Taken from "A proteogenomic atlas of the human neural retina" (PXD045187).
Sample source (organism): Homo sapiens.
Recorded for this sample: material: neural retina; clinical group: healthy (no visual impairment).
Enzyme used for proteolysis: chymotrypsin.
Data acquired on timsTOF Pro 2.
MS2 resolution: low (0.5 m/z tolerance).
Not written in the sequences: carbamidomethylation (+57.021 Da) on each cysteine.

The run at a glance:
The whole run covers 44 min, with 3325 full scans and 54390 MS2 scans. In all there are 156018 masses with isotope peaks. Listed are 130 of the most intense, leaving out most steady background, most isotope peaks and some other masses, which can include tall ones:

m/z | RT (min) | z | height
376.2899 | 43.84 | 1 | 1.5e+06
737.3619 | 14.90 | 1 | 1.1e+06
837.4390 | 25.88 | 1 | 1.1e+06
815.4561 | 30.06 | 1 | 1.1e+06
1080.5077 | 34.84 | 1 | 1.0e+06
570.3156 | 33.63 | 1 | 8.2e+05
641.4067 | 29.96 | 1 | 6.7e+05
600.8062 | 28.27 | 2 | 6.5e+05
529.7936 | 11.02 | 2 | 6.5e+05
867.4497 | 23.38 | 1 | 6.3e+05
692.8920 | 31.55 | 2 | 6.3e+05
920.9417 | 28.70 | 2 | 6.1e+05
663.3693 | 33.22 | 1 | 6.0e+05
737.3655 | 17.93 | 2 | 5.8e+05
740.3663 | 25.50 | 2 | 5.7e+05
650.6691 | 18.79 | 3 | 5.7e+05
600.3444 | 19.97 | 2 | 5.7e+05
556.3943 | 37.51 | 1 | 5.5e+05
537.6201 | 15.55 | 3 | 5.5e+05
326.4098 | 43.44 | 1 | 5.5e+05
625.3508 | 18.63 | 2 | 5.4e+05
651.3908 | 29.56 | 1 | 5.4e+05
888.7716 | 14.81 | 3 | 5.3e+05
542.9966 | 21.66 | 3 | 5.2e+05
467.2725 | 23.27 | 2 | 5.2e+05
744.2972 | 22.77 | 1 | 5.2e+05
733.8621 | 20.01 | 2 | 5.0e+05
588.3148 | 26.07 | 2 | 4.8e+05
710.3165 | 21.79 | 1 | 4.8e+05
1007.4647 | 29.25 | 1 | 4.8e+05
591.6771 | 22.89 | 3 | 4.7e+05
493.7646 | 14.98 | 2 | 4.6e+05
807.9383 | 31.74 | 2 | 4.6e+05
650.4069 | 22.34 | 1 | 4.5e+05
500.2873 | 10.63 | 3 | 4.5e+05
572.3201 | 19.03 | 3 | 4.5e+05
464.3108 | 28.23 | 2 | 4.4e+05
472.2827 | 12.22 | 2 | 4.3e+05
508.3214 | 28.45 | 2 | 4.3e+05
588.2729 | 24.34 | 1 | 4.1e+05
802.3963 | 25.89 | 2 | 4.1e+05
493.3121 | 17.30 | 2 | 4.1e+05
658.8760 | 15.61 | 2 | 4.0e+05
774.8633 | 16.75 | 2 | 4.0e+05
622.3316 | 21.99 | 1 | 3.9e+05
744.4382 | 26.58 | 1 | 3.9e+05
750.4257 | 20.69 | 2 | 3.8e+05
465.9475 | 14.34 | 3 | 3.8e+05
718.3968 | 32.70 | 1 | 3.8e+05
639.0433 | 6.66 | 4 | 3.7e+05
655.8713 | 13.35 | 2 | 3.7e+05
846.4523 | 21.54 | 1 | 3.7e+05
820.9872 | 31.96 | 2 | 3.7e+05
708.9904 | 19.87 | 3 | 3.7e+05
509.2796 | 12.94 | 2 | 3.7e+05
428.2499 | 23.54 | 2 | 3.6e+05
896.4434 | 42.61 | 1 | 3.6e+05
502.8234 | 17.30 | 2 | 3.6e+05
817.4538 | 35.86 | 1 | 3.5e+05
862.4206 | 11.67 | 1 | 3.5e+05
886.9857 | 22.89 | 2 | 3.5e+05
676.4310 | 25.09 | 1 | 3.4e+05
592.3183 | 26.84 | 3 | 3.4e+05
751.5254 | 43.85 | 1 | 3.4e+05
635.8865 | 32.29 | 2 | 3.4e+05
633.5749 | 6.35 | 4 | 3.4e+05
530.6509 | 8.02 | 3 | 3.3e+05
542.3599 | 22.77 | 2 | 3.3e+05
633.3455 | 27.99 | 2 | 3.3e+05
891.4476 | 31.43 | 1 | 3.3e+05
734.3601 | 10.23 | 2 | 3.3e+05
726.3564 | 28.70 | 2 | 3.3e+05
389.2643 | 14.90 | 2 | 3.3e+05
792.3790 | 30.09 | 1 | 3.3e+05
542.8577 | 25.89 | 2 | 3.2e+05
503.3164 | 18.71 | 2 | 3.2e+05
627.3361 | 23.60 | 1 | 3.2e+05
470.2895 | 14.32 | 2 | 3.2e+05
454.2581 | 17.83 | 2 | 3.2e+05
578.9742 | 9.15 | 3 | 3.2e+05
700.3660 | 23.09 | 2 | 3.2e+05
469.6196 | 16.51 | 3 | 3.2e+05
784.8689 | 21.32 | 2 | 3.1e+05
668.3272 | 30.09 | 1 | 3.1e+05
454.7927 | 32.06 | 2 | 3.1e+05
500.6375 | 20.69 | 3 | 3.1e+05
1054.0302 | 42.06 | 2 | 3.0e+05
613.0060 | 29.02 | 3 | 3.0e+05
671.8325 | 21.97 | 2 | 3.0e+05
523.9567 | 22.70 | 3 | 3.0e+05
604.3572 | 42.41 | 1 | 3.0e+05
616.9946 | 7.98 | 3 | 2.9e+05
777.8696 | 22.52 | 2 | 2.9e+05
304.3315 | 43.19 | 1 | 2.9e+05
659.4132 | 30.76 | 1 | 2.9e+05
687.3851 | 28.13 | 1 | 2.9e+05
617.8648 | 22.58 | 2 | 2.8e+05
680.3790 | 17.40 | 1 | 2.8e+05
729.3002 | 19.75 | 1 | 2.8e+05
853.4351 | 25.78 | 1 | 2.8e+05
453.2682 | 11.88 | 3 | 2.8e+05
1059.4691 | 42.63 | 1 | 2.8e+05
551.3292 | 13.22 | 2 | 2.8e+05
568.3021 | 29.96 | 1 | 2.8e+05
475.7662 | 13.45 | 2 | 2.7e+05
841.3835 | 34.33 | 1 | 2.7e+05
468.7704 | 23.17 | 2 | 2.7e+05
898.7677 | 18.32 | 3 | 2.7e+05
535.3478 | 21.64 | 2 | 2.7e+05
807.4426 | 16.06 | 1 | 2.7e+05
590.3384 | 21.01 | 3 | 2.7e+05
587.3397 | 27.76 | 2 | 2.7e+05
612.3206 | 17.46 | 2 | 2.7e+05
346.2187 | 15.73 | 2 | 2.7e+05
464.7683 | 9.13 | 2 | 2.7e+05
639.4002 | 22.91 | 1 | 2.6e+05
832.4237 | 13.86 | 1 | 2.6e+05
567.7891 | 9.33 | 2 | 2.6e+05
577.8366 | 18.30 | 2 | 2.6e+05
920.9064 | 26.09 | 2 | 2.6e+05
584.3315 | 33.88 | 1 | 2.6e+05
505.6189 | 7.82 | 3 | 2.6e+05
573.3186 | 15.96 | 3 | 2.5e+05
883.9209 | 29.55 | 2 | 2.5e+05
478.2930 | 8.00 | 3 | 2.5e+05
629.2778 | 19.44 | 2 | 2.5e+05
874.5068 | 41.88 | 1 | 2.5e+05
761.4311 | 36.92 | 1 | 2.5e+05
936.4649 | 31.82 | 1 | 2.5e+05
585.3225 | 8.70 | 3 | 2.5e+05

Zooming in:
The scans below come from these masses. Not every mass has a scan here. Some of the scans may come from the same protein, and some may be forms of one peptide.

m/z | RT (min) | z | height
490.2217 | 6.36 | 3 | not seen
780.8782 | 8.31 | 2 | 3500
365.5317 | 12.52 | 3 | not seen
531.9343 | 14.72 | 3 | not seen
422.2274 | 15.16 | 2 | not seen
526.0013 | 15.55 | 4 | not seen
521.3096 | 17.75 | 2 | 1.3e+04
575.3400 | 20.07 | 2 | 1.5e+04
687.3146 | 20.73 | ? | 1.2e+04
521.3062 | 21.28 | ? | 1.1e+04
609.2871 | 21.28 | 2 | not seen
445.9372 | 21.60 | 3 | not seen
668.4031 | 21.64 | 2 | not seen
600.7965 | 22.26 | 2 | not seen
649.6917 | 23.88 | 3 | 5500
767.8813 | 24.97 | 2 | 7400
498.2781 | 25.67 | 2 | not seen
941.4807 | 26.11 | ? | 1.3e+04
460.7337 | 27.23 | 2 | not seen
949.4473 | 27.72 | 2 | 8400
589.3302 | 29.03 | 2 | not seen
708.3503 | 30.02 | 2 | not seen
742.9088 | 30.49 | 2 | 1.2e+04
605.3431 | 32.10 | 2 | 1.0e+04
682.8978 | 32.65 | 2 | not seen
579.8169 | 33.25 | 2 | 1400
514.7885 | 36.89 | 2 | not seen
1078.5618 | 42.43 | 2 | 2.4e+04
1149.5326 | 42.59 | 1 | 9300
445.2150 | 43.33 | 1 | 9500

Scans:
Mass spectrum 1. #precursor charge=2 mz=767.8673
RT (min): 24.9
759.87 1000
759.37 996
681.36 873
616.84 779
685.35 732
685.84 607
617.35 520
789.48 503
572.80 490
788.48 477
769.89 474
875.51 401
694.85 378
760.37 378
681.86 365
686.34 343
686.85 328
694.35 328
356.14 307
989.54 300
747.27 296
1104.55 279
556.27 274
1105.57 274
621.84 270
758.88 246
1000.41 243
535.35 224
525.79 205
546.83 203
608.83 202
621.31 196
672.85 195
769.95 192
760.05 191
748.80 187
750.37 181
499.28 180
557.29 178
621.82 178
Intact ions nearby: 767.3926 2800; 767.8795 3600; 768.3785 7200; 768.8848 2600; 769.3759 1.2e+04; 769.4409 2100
Identified fragments:
m/z 535.35: y4
m/z 788.48: y6
m/z 875.51: y7
m/z 989.54: y8
m/z 1104.55: y9
m/z 616.84: y10²⁺
m/z 681.36: y11²⁺
m/z 747.27: b6
m/z 1000.41: b8
m/z 621.31: b10²⁺
m/z 685.35: b11²⁺
m/z 758.88: precursor-H2O²⁺
Peptide candidates:
- [+42.0106]-MEQDNSPRKIQF (confidence 0.99)
Source protein: Protein phosphatase 1 regulatory subunit 1A (PPP1R1A, Q13522)

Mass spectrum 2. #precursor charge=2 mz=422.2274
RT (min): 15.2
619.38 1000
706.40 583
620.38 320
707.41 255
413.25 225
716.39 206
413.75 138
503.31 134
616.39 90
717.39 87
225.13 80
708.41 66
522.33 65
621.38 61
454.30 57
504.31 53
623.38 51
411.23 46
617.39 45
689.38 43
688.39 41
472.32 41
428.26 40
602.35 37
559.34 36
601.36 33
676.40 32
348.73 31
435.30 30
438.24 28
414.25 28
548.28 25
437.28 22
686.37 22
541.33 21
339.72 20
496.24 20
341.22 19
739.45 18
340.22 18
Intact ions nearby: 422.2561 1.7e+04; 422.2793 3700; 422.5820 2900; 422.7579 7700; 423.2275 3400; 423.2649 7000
Identified fragments:
m/z 435.30: y3
m/z 522.33: y4
m/z 619.38: y5
m/z 706.40: y6
m/z 225.13: b2
m/z 601.36: y5-H2O
m/z 602.35: y5-NH3
m/z 688.39: y6-H2O
m/z 689.38: y6-NH3
m/z 548.28: b5-NH3
m/z 413.25: precursor-H2O²⁺
m/z 620.38: y5+i
m/z 707.41: y6+i
Peptide candidates:
- HSPSRLF (confidence 0.99)
Source protein: Alpha-crystallin B chain (CRYAB, P02511)

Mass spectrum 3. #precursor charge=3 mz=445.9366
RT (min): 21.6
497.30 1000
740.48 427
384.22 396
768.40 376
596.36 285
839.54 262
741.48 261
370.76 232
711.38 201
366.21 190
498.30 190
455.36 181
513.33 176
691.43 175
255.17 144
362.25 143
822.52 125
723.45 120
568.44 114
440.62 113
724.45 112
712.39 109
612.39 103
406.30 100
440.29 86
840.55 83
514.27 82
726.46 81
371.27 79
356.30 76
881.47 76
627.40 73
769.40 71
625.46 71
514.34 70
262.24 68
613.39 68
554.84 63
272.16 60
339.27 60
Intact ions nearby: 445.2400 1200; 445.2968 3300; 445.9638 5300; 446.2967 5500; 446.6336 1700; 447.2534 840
Identified fragments:
m/z 255.17: y2
m/z 384.22: y3
m/z 497.30: y4
m/z 596.36: y5
m/z 711.38: y6
m/z 768.40: y7
m/z 881.47: y8
m/z 554.84: y10²⁺
m/z 356.30: b3
m/z 455.36: b4
m/z 568.44: b5
m/z 625.46: b6
m/z 740.48: b7
m/z 370.76: b7²⁺
m/z 839.54: b8
m/z 366.21: y3-H2O
m/z 339.27: b3-NH3
m/z 723.45: b7-NH3
m/z 822.52: b8-NH3
m/z 440.29: precursor-H2O³⁺
m/z 498.30: y4+i
m/z 712.39: y6+i
m/z 741.48: b7+i
m/z 769.40: y7+i
m/z 840.55: b8+i
Peptide candidates:
- KVKVLGDVIEVH (confidence 0.99)
Source protein: Alpha-crystallin B chain (CRYAB, P02511)

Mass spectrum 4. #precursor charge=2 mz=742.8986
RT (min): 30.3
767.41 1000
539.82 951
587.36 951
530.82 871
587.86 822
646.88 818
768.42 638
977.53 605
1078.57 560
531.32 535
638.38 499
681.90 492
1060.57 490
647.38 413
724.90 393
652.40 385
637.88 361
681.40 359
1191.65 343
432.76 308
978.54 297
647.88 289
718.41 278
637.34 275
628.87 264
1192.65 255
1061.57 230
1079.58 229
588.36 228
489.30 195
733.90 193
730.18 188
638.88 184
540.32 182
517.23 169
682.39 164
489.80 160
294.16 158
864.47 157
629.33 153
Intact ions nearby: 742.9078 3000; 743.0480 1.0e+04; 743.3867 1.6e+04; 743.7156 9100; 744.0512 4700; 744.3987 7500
Identified fragments:
m/z 294.16: y3
m/z 718.41: y7
m/z 652.40: b6
m/z 767.41: b7
m/z 864.47: b8
m/z 432.76: b8²⁺
m/z 977.53: b9
m/z 489.30: b9²⁺
m/z 1078.57: b10
m/z 539.82: b10²⁺
m/z 1191.65: b11
m/z 646.88: b12²⁺
m/z 1060.57: b10-H2O
m/z 733.90: precursor-H2O²⁺
m/z 768.42: b7+i
m/z 978.54: b9+i
m/z 1079.58: b10+i
m/z 1192.65: b11+i
Peptide candidates:
- RIPADVDPLTITSS (confidence 0.99)
Source protein: Alpha-crystallin B chain (CRYAB, P02511)

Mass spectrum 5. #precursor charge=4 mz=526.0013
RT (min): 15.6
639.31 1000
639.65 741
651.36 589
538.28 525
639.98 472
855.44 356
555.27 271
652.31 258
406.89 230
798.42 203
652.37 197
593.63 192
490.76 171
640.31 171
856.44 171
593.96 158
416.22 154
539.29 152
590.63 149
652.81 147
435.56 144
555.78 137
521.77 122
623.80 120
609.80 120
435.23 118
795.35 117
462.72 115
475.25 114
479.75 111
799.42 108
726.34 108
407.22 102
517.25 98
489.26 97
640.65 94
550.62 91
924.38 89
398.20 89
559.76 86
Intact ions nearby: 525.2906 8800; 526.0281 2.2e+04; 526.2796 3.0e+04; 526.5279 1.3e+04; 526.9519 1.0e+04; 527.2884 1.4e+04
Identified fragments:
m/z 538.28: y4
m/z 651.36: y5
m/z 798.42: y6
m/z 855.44: y7
m/z 639.31: y15³⁺
m/z 490.76: b8²⁺
m/z 555.27: b9²⁺
m/z 623.80: b10²⁺
m/z 435.23: b4-NH3 or b11³⁺
m/z 521.77: precursor-H2O⁴⁺
m/z 539.29: y4+i
m/z 799.42: y6+i
m/z 856.44: y7+i
Peptide candidates:
- GKHEERQDEHGFISREF (confidence 0.99)
Source protein: Alpha-crystallin B chain (CRYAB, P02511)

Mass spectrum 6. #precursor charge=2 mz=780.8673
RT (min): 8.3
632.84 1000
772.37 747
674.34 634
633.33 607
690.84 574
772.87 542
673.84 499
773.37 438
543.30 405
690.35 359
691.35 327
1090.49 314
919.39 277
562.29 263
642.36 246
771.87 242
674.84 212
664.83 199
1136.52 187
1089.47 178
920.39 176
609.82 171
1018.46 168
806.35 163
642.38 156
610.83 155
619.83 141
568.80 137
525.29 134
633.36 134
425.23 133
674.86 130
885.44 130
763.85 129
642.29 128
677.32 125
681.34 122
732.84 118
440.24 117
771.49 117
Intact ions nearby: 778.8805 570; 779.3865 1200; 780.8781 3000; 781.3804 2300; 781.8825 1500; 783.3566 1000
Identified fragments:
m/z 425.23: y3
m/z 562.29: y4
m/z 919.39: y7
m/z 1018.46: y8
m/z 1089.47: y9
m/z 673.84: y11²⁺
m/z 543.30: b5
m/z 642.36: b6
m/z 885.44: b8
m/z 1136.52: b10
m/z 568.80: b10²⁺
m/z 632.84: b11²⁺
m/z 690.35: b12²⁺
m/z 525.29: b5-H2O
m/z 771.87: precursor-H2O²⁺
m/z 920.39: y7+i
Peptide candidates:
- VDEKAVNENHKDY (confidence 0.99)
Source protein: Serine/threonine-protein phosphatase 2A activator (PTPA, Q15257)

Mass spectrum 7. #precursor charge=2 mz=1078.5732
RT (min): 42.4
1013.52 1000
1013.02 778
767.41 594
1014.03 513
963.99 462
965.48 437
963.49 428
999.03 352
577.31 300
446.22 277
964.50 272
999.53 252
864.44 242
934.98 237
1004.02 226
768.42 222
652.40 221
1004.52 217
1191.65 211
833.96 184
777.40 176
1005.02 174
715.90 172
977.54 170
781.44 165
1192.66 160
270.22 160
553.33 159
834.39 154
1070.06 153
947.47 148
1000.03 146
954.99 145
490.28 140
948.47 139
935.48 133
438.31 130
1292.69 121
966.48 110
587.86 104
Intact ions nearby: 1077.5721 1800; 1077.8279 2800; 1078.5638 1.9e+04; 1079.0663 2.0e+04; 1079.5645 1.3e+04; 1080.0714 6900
Relative to scan 4, this peptide measures about 671.35 Da heavier. Shared peaks include that scan's b6, b7, b9 and b11. Shifted by that mass: scan 4's y3 to 965.48 (y10 here).
Identified fragments:
m/z 490.28: y5
m/z 577.31: y6
m/z 777.40: y8
m/z 965.48: y10
m/z 270.22: b2
m/z 438.31: b4
m/z 553.33: b5
m/z 652.40: b6
m/z 767.41: b7
m/z 977.54: b9
m/z 1191.65: b11
m/z 833.96: b16²⁺
m/z 963.99: b19²⁺
m/z 1013.52: b20²⁺
m/z 947.47: y10-H2O
m/z 864.44: y9 or b8
m/z 1292.69: y13 or b12
m/z 768.42: b7+i
m/z 966.48: y10+i
m/z 1192.66: b11+i
Peptide candidates:
- RIPADVDPLTITSSLSSDGVL (confidence 0.99)
Source protein: Alpha-crystallin B chain (CRYAB, P02511)

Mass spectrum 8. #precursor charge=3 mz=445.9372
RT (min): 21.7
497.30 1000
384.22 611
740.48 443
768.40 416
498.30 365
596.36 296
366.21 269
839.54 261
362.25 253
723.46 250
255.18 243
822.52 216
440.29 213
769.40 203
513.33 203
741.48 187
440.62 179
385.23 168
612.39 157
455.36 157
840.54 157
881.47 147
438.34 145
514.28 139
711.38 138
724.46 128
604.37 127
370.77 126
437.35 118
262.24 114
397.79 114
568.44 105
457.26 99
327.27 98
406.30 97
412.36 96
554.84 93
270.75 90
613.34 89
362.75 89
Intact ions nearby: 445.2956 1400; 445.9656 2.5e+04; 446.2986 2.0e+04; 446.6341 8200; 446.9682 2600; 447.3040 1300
The same precursor as scan 3 and at about the same time. The peaks in common include that scan's y2, y3, y4, y5, y6, y7, y8 and y10²⁺.
Identified fragments:
m/z 255.18: y2
m/z 384.22: y3
m/z 497.30: y4
m/z 596.36: y5
m/z 711.38: y6
m/z 768.40: y7
m/z 881.47: y8
m/z 554.84: y10²⁺
m/z 604.37: y11²⁺
m/z 455.36: b4
m/z 568.44: b5
m/z 740.48: b7
m/z 370.77: b7²⁺
m/z 839.54: b8
m/z 366.21: y3-H2O
m/z 437.35: b4-H2O
m/z 438.34: b4-NH3
m/z 440.29: precursor-H2O³⁺
m/z 385.23: y3+i
m/z 498.30: y4+i
m/z 741.48: b7+i
m/z 769.40: y7+i
m/z 840.54: b8+i
Peptide candidates:
- KVKVLGDVIEVH (confidence 0.99)
Source protein: Alpha-crystallin B chain (CRYAB, P02511)

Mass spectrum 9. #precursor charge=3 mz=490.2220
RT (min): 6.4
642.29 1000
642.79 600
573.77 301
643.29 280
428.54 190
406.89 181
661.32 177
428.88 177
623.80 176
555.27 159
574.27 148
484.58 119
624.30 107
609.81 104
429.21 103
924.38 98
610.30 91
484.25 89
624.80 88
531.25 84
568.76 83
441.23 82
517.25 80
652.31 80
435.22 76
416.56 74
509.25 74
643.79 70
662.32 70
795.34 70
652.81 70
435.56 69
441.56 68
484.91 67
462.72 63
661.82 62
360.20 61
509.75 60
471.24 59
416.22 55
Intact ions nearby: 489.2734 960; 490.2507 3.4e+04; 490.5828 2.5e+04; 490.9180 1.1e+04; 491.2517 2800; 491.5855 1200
Relative to scan 5, the neutral mass is about 632.33 Da lighter. Shared peaks include scan 5's b9²⁺ and b10²⁺. Moved by the same mass, divided by the ion's charge: scan 5's y15³⁺ to 428.88 (y10³⁺ here).
Identified fragments:
m/z 360.20: y3
m/z 509.25: y8²⁺
m/z 573.77: y9²⁺
m/z 642.29: y10²⁺
m/z 428.88: y10³⁺
m/z 555.27: b9²⁺
m/z 623.80: b10²⁺
m/z 652.31: b11²⁺
m/z 484.58: precursor-H2O³⁺
Peptide candidates:
- GKHEERQDEHGF (confidence 0.99)
Source protein: Alpha-crystallin B chain (CRYAB, P02511)

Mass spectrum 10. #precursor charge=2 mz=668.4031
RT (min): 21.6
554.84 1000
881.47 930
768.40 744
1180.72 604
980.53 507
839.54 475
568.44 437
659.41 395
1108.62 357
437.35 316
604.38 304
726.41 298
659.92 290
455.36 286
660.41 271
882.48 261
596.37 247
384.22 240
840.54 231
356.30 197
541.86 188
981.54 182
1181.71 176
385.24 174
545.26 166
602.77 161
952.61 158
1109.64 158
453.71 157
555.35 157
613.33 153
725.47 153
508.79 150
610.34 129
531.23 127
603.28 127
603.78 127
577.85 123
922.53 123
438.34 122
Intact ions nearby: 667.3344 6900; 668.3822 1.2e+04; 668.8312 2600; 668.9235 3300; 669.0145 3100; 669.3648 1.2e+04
Same neutral mass as scan 8, at another charge and at about the same time. Shared peaks include scan 8's b5, b8, y3, y5, y7, y8, y10²⁺ and y11²⁺.
Identified fragments:
m/z 384.22: y3
m/z 596.37: y5
m/z 768.40: y7
m/z 881.47: y8
m/z 980.53: y9
m/z 1108.62: y10
m/z 554.84: y10²⁺
m/z 604.38: y11²⁺
m/z 356.30: b3
m/z 455.36: b4
m/z 568.44: b5
m/z 839.54: b8
m/z 952.61: b9
m/z 1180.72: b11
m/z 437.35: b4-H2O
m/z 659.41: precursor-H2O²⁺
m/z 840.54: b8+i
m/z 882.48: y8+i
m/z 981.54: y9+i
m/z 1109.64: y10+i
m/z 1181.71: b11+i
Peptide candidates:
- KVKVLGDVIEVH (confidence 0.99)
Source protein: Alpha-crystallin B chain (CRYAB, P02511)

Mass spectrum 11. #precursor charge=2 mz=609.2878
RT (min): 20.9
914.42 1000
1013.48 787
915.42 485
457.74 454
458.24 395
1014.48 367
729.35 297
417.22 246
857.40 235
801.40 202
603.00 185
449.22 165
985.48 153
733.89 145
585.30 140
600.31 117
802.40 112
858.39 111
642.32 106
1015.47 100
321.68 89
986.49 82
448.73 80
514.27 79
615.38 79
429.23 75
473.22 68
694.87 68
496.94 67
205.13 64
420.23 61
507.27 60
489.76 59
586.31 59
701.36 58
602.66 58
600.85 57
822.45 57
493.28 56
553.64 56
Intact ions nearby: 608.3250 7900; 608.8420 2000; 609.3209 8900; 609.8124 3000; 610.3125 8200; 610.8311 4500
Identified fragments:
m/z 205.13: y1
m/z 801.40: y8
m/z 417.22: b3
m/z 514.27: b4
m/z 585.30: b5
m/z 642.32: b6
m/z 321.68: b6²⁺
m/z 729.35: b7
m/z 857.40: b8
m/z 429.23: b8²⁺
m/z 914.42: b9
m/z 457.74: b9²⁺
m/z 1013.48: b10
m/z 507.27: b10²⁺
m/z 615.38: y6-H2O
m/z 701.36: a7
m/z 985.48: a10
m/z 600.31: precursor-H2O²⁺
m/z 586.31: b5+i
m/z 802.40: y8+i
m/z 858.39: b8+i
m/z 915.42: b9+i
m/z 1014.48: b10+i
Peptide candidates:
- RMEPAGSQGVW (confidence 0.99)
Source protein: Serine/threonine-protein phosphatase 2A activator (PTPA, Q15257)

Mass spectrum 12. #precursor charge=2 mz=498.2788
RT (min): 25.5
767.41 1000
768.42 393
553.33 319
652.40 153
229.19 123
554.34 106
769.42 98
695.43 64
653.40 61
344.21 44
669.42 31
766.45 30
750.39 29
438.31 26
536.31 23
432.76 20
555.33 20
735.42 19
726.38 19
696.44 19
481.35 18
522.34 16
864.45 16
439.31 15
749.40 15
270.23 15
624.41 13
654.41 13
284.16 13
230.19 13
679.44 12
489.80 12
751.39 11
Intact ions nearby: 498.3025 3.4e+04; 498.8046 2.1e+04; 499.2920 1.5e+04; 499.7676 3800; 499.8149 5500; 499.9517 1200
Compared with scan 4, the neutral mass is about 489.24 Da lighter. The peaks in common include that scan's b6, b7 and b8. Moved by the same mass: scan 4's y7 to 229.19 (y2 here).
Identified fragments:
m/z 229.19: y2
m/z 344.21: y3
m/z 438.31: b4
m/z 553.33: b5
m/z 652.40: b6
m/z 767.41: b7
m/z 864.45: b8
m/z 536.31: b5-NH3
m/z 750.39: b7-NH3
m/z 554.34: b5+i
m/z 653.40: b6+i
m/z 751.39: b7-NH3+i
m/z 768.42: b7+i
Peptide candidates:
- RIPADVDPL (confidence 0.99)
Source protein: Alpha-crystallin B chain (CRYAB, P02511)

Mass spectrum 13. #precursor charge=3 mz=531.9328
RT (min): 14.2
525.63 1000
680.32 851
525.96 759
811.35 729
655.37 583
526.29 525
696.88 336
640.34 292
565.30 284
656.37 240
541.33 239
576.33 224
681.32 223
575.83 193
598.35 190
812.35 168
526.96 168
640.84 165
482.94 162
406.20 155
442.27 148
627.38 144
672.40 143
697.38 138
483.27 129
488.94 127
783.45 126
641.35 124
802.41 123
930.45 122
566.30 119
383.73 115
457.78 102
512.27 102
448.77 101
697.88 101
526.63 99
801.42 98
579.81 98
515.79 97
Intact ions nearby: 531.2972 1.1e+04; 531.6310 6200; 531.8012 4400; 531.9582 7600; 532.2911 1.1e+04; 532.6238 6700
Identified fragments:
m/z 565.30: y4
m/z 680.32: y5
m/z 811.35: y6
m/z 406.20: y6²⁺
m/z 442.27: b4
m/z 541.33: b5
m/z 598.35: b6
m/z 655.37: b7
m/z 783.45: b8
m/z 457.78: b9²⁺
m/z 579.81: b11²⁺
m/z 448.77: b9-H2O²⁺
m/z 525.96: precursor-H2O³⁺
m/z 566.30: y4+i
m/z 656.37: b7+i
m/z 681.32: y5+i
m/z 812.35: y6+i
Peptide candidates:
- ERGVVGGKMDENRF (confidence 0.99)
Source protein: Dihydropyrimidinase-related protein 5 (DPYSL5, Q9BPU6)

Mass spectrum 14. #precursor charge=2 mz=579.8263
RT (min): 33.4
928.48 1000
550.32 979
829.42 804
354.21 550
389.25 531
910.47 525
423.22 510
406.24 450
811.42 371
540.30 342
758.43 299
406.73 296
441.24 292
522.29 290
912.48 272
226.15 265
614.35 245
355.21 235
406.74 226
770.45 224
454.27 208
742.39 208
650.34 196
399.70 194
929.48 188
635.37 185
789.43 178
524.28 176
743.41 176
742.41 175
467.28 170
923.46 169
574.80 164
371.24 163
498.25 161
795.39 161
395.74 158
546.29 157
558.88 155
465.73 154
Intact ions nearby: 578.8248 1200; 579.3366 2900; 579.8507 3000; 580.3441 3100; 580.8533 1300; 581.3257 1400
Identified fragments: none made
Peptide candidates: unidentified

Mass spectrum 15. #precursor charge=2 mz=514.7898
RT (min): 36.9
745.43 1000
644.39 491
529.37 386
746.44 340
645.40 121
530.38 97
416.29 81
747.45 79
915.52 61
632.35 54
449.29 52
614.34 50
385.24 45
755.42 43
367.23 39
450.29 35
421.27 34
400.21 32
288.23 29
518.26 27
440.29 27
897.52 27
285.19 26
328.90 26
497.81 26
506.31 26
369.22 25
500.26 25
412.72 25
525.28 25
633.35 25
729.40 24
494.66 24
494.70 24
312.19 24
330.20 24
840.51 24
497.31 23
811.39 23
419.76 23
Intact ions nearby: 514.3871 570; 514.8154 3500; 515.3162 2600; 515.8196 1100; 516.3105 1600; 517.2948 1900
Identified fragments:
m/z 288.23: y2
m/z 416.29: y3
m/z 529.37: y4
m/z 644.39: y5
m/z 745.43: y6
m/z 915.52: y8
m/z 385.24: b4
m/z 500.26: b5
m/z 840.51: y7-H2O
m/z 367.23: b4-H2O
m/z 530.38: y4+i
m/z 645.40: y5+i
m/z 746.44: y6+i
Peptide candidates:
- [+42.0106]-AGLTDLQRL (confidence 0.99)
Source protein: Dynactin subunit 3 (DCTN3, O75935)

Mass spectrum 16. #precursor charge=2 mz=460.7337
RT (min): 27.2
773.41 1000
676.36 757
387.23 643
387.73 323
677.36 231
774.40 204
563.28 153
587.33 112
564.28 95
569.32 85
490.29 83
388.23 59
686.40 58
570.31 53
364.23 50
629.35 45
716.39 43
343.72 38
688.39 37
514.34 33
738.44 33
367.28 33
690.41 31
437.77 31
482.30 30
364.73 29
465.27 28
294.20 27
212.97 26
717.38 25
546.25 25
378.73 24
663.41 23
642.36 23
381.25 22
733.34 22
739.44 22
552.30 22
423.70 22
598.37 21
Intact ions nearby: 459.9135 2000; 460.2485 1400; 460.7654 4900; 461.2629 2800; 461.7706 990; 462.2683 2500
Identified fragments:
m/z 563.28: y4
m/z 676.36: y5
m/z 773.41: y6
m/z 387.23: y6²⁺
m/z 514.34: b4
m/z 629.35: b5
m/z 716.39: b6
m/z 546.25: y4-NH3
m/z 688.39: a6
m/z 677.36: y5+i
m/z 717.38: b6+i
m/z 774.40: y6+i
Peptide candidates:
- FPIRDSW (confidence 0.99)
Source protein: MICOS complex subunit MIC13 (MICOS13, Q5XKP0)

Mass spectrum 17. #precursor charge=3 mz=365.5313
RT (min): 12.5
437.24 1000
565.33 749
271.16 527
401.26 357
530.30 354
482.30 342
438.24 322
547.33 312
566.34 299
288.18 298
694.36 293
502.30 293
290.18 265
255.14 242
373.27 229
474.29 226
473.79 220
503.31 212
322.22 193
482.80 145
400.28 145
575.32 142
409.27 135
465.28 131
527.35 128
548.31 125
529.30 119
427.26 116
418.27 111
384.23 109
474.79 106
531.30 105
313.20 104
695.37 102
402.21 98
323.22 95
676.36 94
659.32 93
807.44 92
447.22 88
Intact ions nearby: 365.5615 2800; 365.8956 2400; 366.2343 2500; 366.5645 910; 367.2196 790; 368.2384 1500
Identified fragments:
m/z 322.22: y2
m/z 437.24: y3
m/z 565.33: y4
m/z 694.36: y5
m/z 807.44: y6
m/z 482.30: y7²⁺
m/z 288.18: b2
m/z 401.26: b3
m/z 530.30: b4
m/z 465.28: b7²⁺
m/z 271.16: b2-NH3
m/z 384.23: b3-NH3
m/z 373.27: a3
m/z 402.21: b3+i
m/z 438.24: y3+i
m/z 531.30: b4+i
m/z 566.34: y4+i
m/z 695.37: y5+i
Peptide candidates:
- MRLEKDRF (confidence 0.99)
Source protein: Alpha-crystallin B chain (CRYAB, P02511)

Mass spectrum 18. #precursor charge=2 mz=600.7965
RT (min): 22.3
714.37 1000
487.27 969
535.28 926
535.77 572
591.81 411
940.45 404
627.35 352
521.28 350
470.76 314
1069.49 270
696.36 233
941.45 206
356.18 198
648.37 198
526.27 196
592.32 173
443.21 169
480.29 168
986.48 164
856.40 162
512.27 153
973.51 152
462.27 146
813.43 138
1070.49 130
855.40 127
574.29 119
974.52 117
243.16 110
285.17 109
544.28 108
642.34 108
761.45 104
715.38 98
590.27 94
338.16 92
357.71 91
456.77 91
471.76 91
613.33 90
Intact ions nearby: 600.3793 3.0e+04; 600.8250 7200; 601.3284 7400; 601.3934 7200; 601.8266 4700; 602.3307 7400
Identified fragments:
m/z 487.27: y4
m/z 574.29: y5
m/z 986.48: y8
m/z 480.29: b4
m/z 627.35: b5
m/z 714.37: b6
m/z 357.71: b6²⁺
m/z 940.45: b8
m/z 470.76: b8²⁺
m/z 1069.49: b9
m/z 535.28: b9²⁺
m/z 243.16: y2-H2O
m/z 462.27: b4-H2O
m/z 696.36: b6-H2O
m/z 591.81: precursor-H2O²⁺
m/z 715.38: b6+i
m/z 941.45: b8+i
m/z 1070.49: b9+i
Peptide candidates:
- DVKHFSPEEL (confidence 0.50)
- DVKHFSPEEI (confidence 0.50)
Source protein: Alpha-crystallin B chain (CRYAB, P02511) (or a close relative)

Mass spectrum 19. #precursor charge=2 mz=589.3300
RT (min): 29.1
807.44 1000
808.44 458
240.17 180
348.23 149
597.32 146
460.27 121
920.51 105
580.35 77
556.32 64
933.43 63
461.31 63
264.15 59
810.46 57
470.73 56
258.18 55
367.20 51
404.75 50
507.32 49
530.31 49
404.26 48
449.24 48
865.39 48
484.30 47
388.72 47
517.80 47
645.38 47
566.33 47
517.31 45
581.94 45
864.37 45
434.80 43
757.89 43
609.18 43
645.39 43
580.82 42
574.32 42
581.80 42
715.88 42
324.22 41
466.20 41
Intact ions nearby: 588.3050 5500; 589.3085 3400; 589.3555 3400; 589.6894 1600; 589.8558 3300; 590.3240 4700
Identified fragments:
m/z 264.15: y3
m/z 460.27: y5
m/z 597.32: y6
m/z 807.44: y8
m/z 404.26: y8²⁺
m/z 920.51: y9
m/z 517.31: y10²⁺
m/z 258.18: b3
m/z 240.17: b3-H2O
m/z 808.44: y8+i
Peptide candidates:
- GSLLPIHPVTSG (confidence 0.99)
Source protein: Serine/threonine-protein phosphatase 2A activator (PTPA, Q15257)

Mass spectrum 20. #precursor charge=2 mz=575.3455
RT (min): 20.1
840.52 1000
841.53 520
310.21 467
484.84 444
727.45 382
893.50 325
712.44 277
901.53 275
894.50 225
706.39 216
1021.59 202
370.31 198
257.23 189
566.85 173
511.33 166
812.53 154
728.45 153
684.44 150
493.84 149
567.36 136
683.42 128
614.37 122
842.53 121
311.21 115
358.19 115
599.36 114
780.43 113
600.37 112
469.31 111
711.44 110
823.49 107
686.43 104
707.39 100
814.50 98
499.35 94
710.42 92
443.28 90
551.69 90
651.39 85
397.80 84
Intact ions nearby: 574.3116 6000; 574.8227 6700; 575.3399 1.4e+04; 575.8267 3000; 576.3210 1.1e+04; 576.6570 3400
Identified fragments:
m/z 310.21: y2
m/z 651.39: y5
m/z 780.43: y6
m/z 893.50: y7
m/z 1021.59: y8
m/z 511.33: y8²⁺
m/z 257.23: b2
m/z 370.31: b3
m/z 499.35: b4
m/z 614.37: b5
m/z 727.45: b6
m/z 840.52: b7
m/z 484.84: b8²⁺
m/z 710.42: b6-NH3
m/z 823.49: b7-NH3
m/z 812.53: a7
m/z 728.45: b6+i
m/z 841.53: b7+i
m/z 894.50: y7+i
Peptide candidates:
- KKIEDLIKY (confidence 0.99)
Source protein: Dynactin subunit 3 (DCTN3, O75935)

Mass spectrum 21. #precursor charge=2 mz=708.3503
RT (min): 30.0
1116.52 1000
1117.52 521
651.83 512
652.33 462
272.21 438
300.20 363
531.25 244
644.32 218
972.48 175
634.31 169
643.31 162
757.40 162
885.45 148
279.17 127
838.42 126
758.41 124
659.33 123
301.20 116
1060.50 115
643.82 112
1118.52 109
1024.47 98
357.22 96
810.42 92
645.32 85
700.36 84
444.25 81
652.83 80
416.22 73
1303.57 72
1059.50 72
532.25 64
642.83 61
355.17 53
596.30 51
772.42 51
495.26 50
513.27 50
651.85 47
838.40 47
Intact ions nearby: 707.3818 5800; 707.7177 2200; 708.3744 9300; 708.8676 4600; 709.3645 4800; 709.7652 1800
Identified fragments:
m/z 279.17: y2
m/z 644.32: y5
m/z 757.40: y6
m/z 972.48: y8
m/z 1059.50: y9
m/z 1116.52: y10
m/z 651.83: y11²⁺
m/z 300.20: b2
m/z 357.22: b3
m/z 444.25: b4
m/z 659.33: b6
m/z 772.42: b7
m/z 642.83: y11-H2O²⁺
m/z 272.21: a2
m/z 531.25: y4 or b5
m/z 885.45: y7 or b8
m/z 645.32: y5+i
m/z 1117.52: y10+i
Peptide candidates:
- IWGSSQLIDHPY (confidence 0.99)
Source protein: Serine/threonine-protein phosphatase 2A activator (PTPA, Q15257)

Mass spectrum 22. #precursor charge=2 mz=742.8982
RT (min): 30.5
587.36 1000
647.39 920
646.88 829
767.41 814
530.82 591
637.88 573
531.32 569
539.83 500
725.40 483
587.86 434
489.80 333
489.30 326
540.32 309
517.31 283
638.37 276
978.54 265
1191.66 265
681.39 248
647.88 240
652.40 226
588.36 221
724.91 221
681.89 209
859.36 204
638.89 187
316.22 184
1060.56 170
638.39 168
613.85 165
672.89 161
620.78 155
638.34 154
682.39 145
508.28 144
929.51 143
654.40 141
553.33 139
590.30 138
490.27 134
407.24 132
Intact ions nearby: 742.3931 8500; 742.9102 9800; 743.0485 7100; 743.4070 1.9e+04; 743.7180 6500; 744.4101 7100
Same precursor as scan 4 and at about the same time. Recurring here: that scan's b6, b7, b9²⁺, b10²⁺, b11 and b12²⁺.
Identified fragments:
m/z 407.24: y4
m/z 508.28: y5
m/z 553.33: b5
m/z 652.40: b6
m/z 767.41: b7
m/z 489.30: b9²⁺
m/z 539.83: b10²⁺
m/z 1191.66: b11
m/z 646.88: b12²⁺
m/z 1060.56: b10-H2O
Peptide candidates:
- RIPADVDPLTITSS (confidence 0.99)
Source protein: Alpha-crystallin B chain (CRYAB, P02511)

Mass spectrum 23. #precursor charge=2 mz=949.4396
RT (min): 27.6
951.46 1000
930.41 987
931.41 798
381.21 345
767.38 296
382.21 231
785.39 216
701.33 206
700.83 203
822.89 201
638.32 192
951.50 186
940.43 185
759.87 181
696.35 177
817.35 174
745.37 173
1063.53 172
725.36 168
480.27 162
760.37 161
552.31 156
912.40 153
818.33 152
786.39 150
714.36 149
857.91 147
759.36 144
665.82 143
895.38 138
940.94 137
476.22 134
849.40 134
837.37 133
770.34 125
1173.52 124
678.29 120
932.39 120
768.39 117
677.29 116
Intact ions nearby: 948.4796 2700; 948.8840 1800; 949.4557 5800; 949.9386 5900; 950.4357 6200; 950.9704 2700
Identified fragments:
m/z 381.21: y4
m/z 480.27: y5
m/z 638.32: y7
m/z 725.36: y8
m/z 1063.53: y11
m/z 476.22: b5
m/z 677.29: b7
m/z 1173.52: b12
m/z 817.35: b9-H2O
m/z 930.41: b10-H2O
m/z 940.43: precursor-H2O²⁺
Peptide candidates:
- GTETSNSGTLPQSSAVGSAF (confidence 0.90)
Source protein: Protein LSM14 homolog A (LSM14A, Q8ND56)

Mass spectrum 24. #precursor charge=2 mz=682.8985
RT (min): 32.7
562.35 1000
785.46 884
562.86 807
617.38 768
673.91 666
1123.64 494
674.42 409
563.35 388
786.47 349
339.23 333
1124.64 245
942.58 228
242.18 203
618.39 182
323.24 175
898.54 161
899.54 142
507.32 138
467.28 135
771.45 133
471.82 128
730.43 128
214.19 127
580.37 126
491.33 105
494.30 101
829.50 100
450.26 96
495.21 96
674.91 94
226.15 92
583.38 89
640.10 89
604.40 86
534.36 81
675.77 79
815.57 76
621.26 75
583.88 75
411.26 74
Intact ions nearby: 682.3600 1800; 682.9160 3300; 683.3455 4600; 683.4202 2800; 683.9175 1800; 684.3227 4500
Identified fragments:
m/z 617.38: y5
m/z 785.46: y7
m/z 898.54: y8
m/z 1123.64: y10
m/z 242.18: b2
m/z 339.23: b3
m/z 467.28: b4
m/z 580.37: b5
m/z 942.58: b9
m/z 450.26: b4-NH3
m/z 730.43: b7-H2O
m/z 214.19: a2
m/z 562.35: b5-H2O or y10²⁺
m/z 673.91: precursor-H2O²⁺
m/z 618.39: y5+i
m/z 786.47: y7+i
m/z 1124.64: y10+i
Peptide candidates:
- QIPQLPAPPKIY (confidence 0.99)
Source protein: MICOS complex subunit MIC13 (MICOS13, Q5XKP0)

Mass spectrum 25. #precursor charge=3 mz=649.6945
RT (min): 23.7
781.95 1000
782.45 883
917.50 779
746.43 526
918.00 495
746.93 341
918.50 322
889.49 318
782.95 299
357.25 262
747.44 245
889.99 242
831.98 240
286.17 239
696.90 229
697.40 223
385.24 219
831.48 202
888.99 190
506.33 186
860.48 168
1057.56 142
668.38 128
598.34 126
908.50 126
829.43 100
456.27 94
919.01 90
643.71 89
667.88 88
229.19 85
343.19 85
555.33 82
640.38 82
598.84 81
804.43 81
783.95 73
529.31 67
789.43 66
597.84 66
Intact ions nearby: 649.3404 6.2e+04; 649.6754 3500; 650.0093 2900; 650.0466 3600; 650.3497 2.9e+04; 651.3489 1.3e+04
Identified fragments:
m/z 229.19: y2
m/z 1057.56: y10
m/z 529.31: y10²⁺
m/z 597.84: y11²⁺
m/z 696.90: y13²⁺
m/z 746.43: y14²⁺
m/z 781.95: y15²⁺
m/z 831.48: y16²⁺
m/z 888.99: y17²⁺
m/z 917.50: y18²⁺
m/z 286.17: b3
m/z 385.24: b4
m/z 456.27: b5
m/z 555.33: b6
m/z 357.25: a4
m/z 908.50: b18²⁺ or y18-H2O²⁺
m/z 643.71: precursor-H2O³⁺
Peptide candidates:
- LGDVAVVVHPGKKEMGTPL (confidence 0.99)
Source protein: Dihydropyrimidinase-related protein 5 (DPYSL5, Q9BPU6)

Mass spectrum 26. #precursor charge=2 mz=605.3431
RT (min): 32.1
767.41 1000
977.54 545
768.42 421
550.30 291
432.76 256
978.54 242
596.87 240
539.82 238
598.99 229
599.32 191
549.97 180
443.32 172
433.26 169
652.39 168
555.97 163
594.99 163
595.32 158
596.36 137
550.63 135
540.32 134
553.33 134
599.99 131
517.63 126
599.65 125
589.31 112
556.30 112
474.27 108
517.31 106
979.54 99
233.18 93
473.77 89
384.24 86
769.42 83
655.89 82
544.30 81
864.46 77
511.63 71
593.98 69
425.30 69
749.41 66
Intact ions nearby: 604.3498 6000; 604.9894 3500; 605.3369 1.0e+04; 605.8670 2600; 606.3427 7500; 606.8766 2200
Against scan 12, this peptide measures about 214.13 Da heavier. Recurring here: that scan's b5, b6, b7 and b8. Shifted by that mass: that scan's y2 to 443.32 (y4 here).
Identified fragments:
m/z 233.18: y2
m/z 443.32: y4
m/z 553.33: b5
m/z 652.39: b6
m/z 767.41: b7
m/z 384.24: b7²⁺
m/z 864.46: b8
m/z 432.76: b8²⁺
m/z 977.54: b9
m/z 539.82: b10²⁺
m/z 425.30: y4-H2O
m/z 540.32: y5-H2O
m/z 749.41: b7-H2O
m/z 768.42: b7+i
m/z 978.54: b9+i
Peptide candidates:
- RIPADVDPLTI (confidence 0.99)
Source protein: Alpha-crystallin B chain (CRYAB, P02511)

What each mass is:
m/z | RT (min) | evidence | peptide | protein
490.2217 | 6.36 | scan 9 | GKHEERQDEHGF | CRYAB
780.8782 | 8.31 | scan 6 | VDEKAVNENHKDY | PTPA
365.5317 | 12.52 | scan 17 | MRLEKDRF | CRYAB
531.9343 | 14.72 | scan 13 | ERGVVGGKMDENRF | DPYSL5
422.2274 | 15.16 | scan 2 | HSPSRLF | CRYAB
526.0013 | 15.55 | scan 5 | GKHEERQDEHGFISREF | CRYAB
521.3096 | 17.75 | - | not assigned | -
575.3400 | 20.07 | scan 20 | KKIEDLIKY | DCTN3
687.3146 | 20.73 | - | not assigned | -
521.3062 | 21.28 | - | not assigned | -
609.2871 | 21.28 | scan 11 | RMEPAGSQGVW | PTPA
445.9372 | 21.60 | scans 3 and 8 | KVKVLGDVIEVH | CRYAB
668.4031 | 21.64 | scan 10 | KVKVLGDVIEVH | CRYAB
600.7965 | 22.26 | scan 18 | DVKHFSPEEL (I or L uncertain) | CRYAB (or a close relative)
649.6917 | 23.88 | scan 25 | LGDVAVVVHPGKKEMGTPL | DPYSL5
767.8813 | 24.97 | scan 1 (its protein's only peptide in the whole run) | [+42.0106]-MEQDNSPRKIQF | PPP1R1A (rests on one peptide)
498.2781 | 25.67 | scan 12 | RIPADVDPL | CRYAB
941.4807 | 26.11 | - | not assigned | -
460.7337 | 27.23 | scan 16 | FPIRDSW | MICOS13
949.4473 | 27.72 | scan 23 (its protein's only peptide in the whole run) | GTETSNSGTLPQSSAVGSAF | LSM14A (rests on one peptide)
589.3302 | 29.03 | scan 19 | GSLLPIHPVTSG | PTPA
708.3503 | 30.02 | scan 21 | IWGSSQLIDHPY | PTPA
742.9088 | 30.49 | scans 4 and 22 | RIPADVDPLTITSS | CRYAB
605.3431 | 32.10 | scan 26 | RIPADVDPLTI | CRYAB
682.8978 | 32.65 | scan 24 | QIPQLPAPPKIY | MICOS13
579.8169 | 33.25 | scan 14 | not assigned | -
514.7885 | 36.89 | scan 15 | [+42.0106]-AGLTDLQRL | DCTN3
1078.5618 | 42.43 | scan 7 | RIPADVDPLTITSSLSSDGVL | CRYAB
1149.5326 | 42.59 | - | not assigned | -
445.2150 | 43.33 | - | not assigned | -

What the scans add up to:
- Scans 2, 3, 4, 5, 7, 8, 9, 10, 12, 17, 18, 22 and 26: 10 peptides of Alpha-crystallin B chain (CRYAB, P02511). These scans cover residues 18-24, 68-75, 80-118 and 123-143 of its 175 residues. 1 of the peptides could also come from a close relative.
- Scans 6, 11, 19 and 21: 4 peptides of Serine/threonine-protein phosphatase 2A activator (PTPA, Q15257). These scans cover residues 235-245, 256-267, 274-286 and 347-358 of its 358 residues.
- Scans 13 and 25: 2 peptides of Dihydropyrimidinase-related protein 5 (DPYSL5, Q9BPU6). These scans cover residues 360-373 and 493-511 of its 564 residues.
- Scans 15 and 20: 2 peptides of Dynactin subunit 3 (DCTN3, O75935). These scans cover residues 2-10 and 59-67 of its 186 residues.
- Scans 16 and 24: 2 peptides of MICOS complex subunit MIC13 (MICOS13, Q5XKP0). These scans cover residues 66-84 of its 118 residues.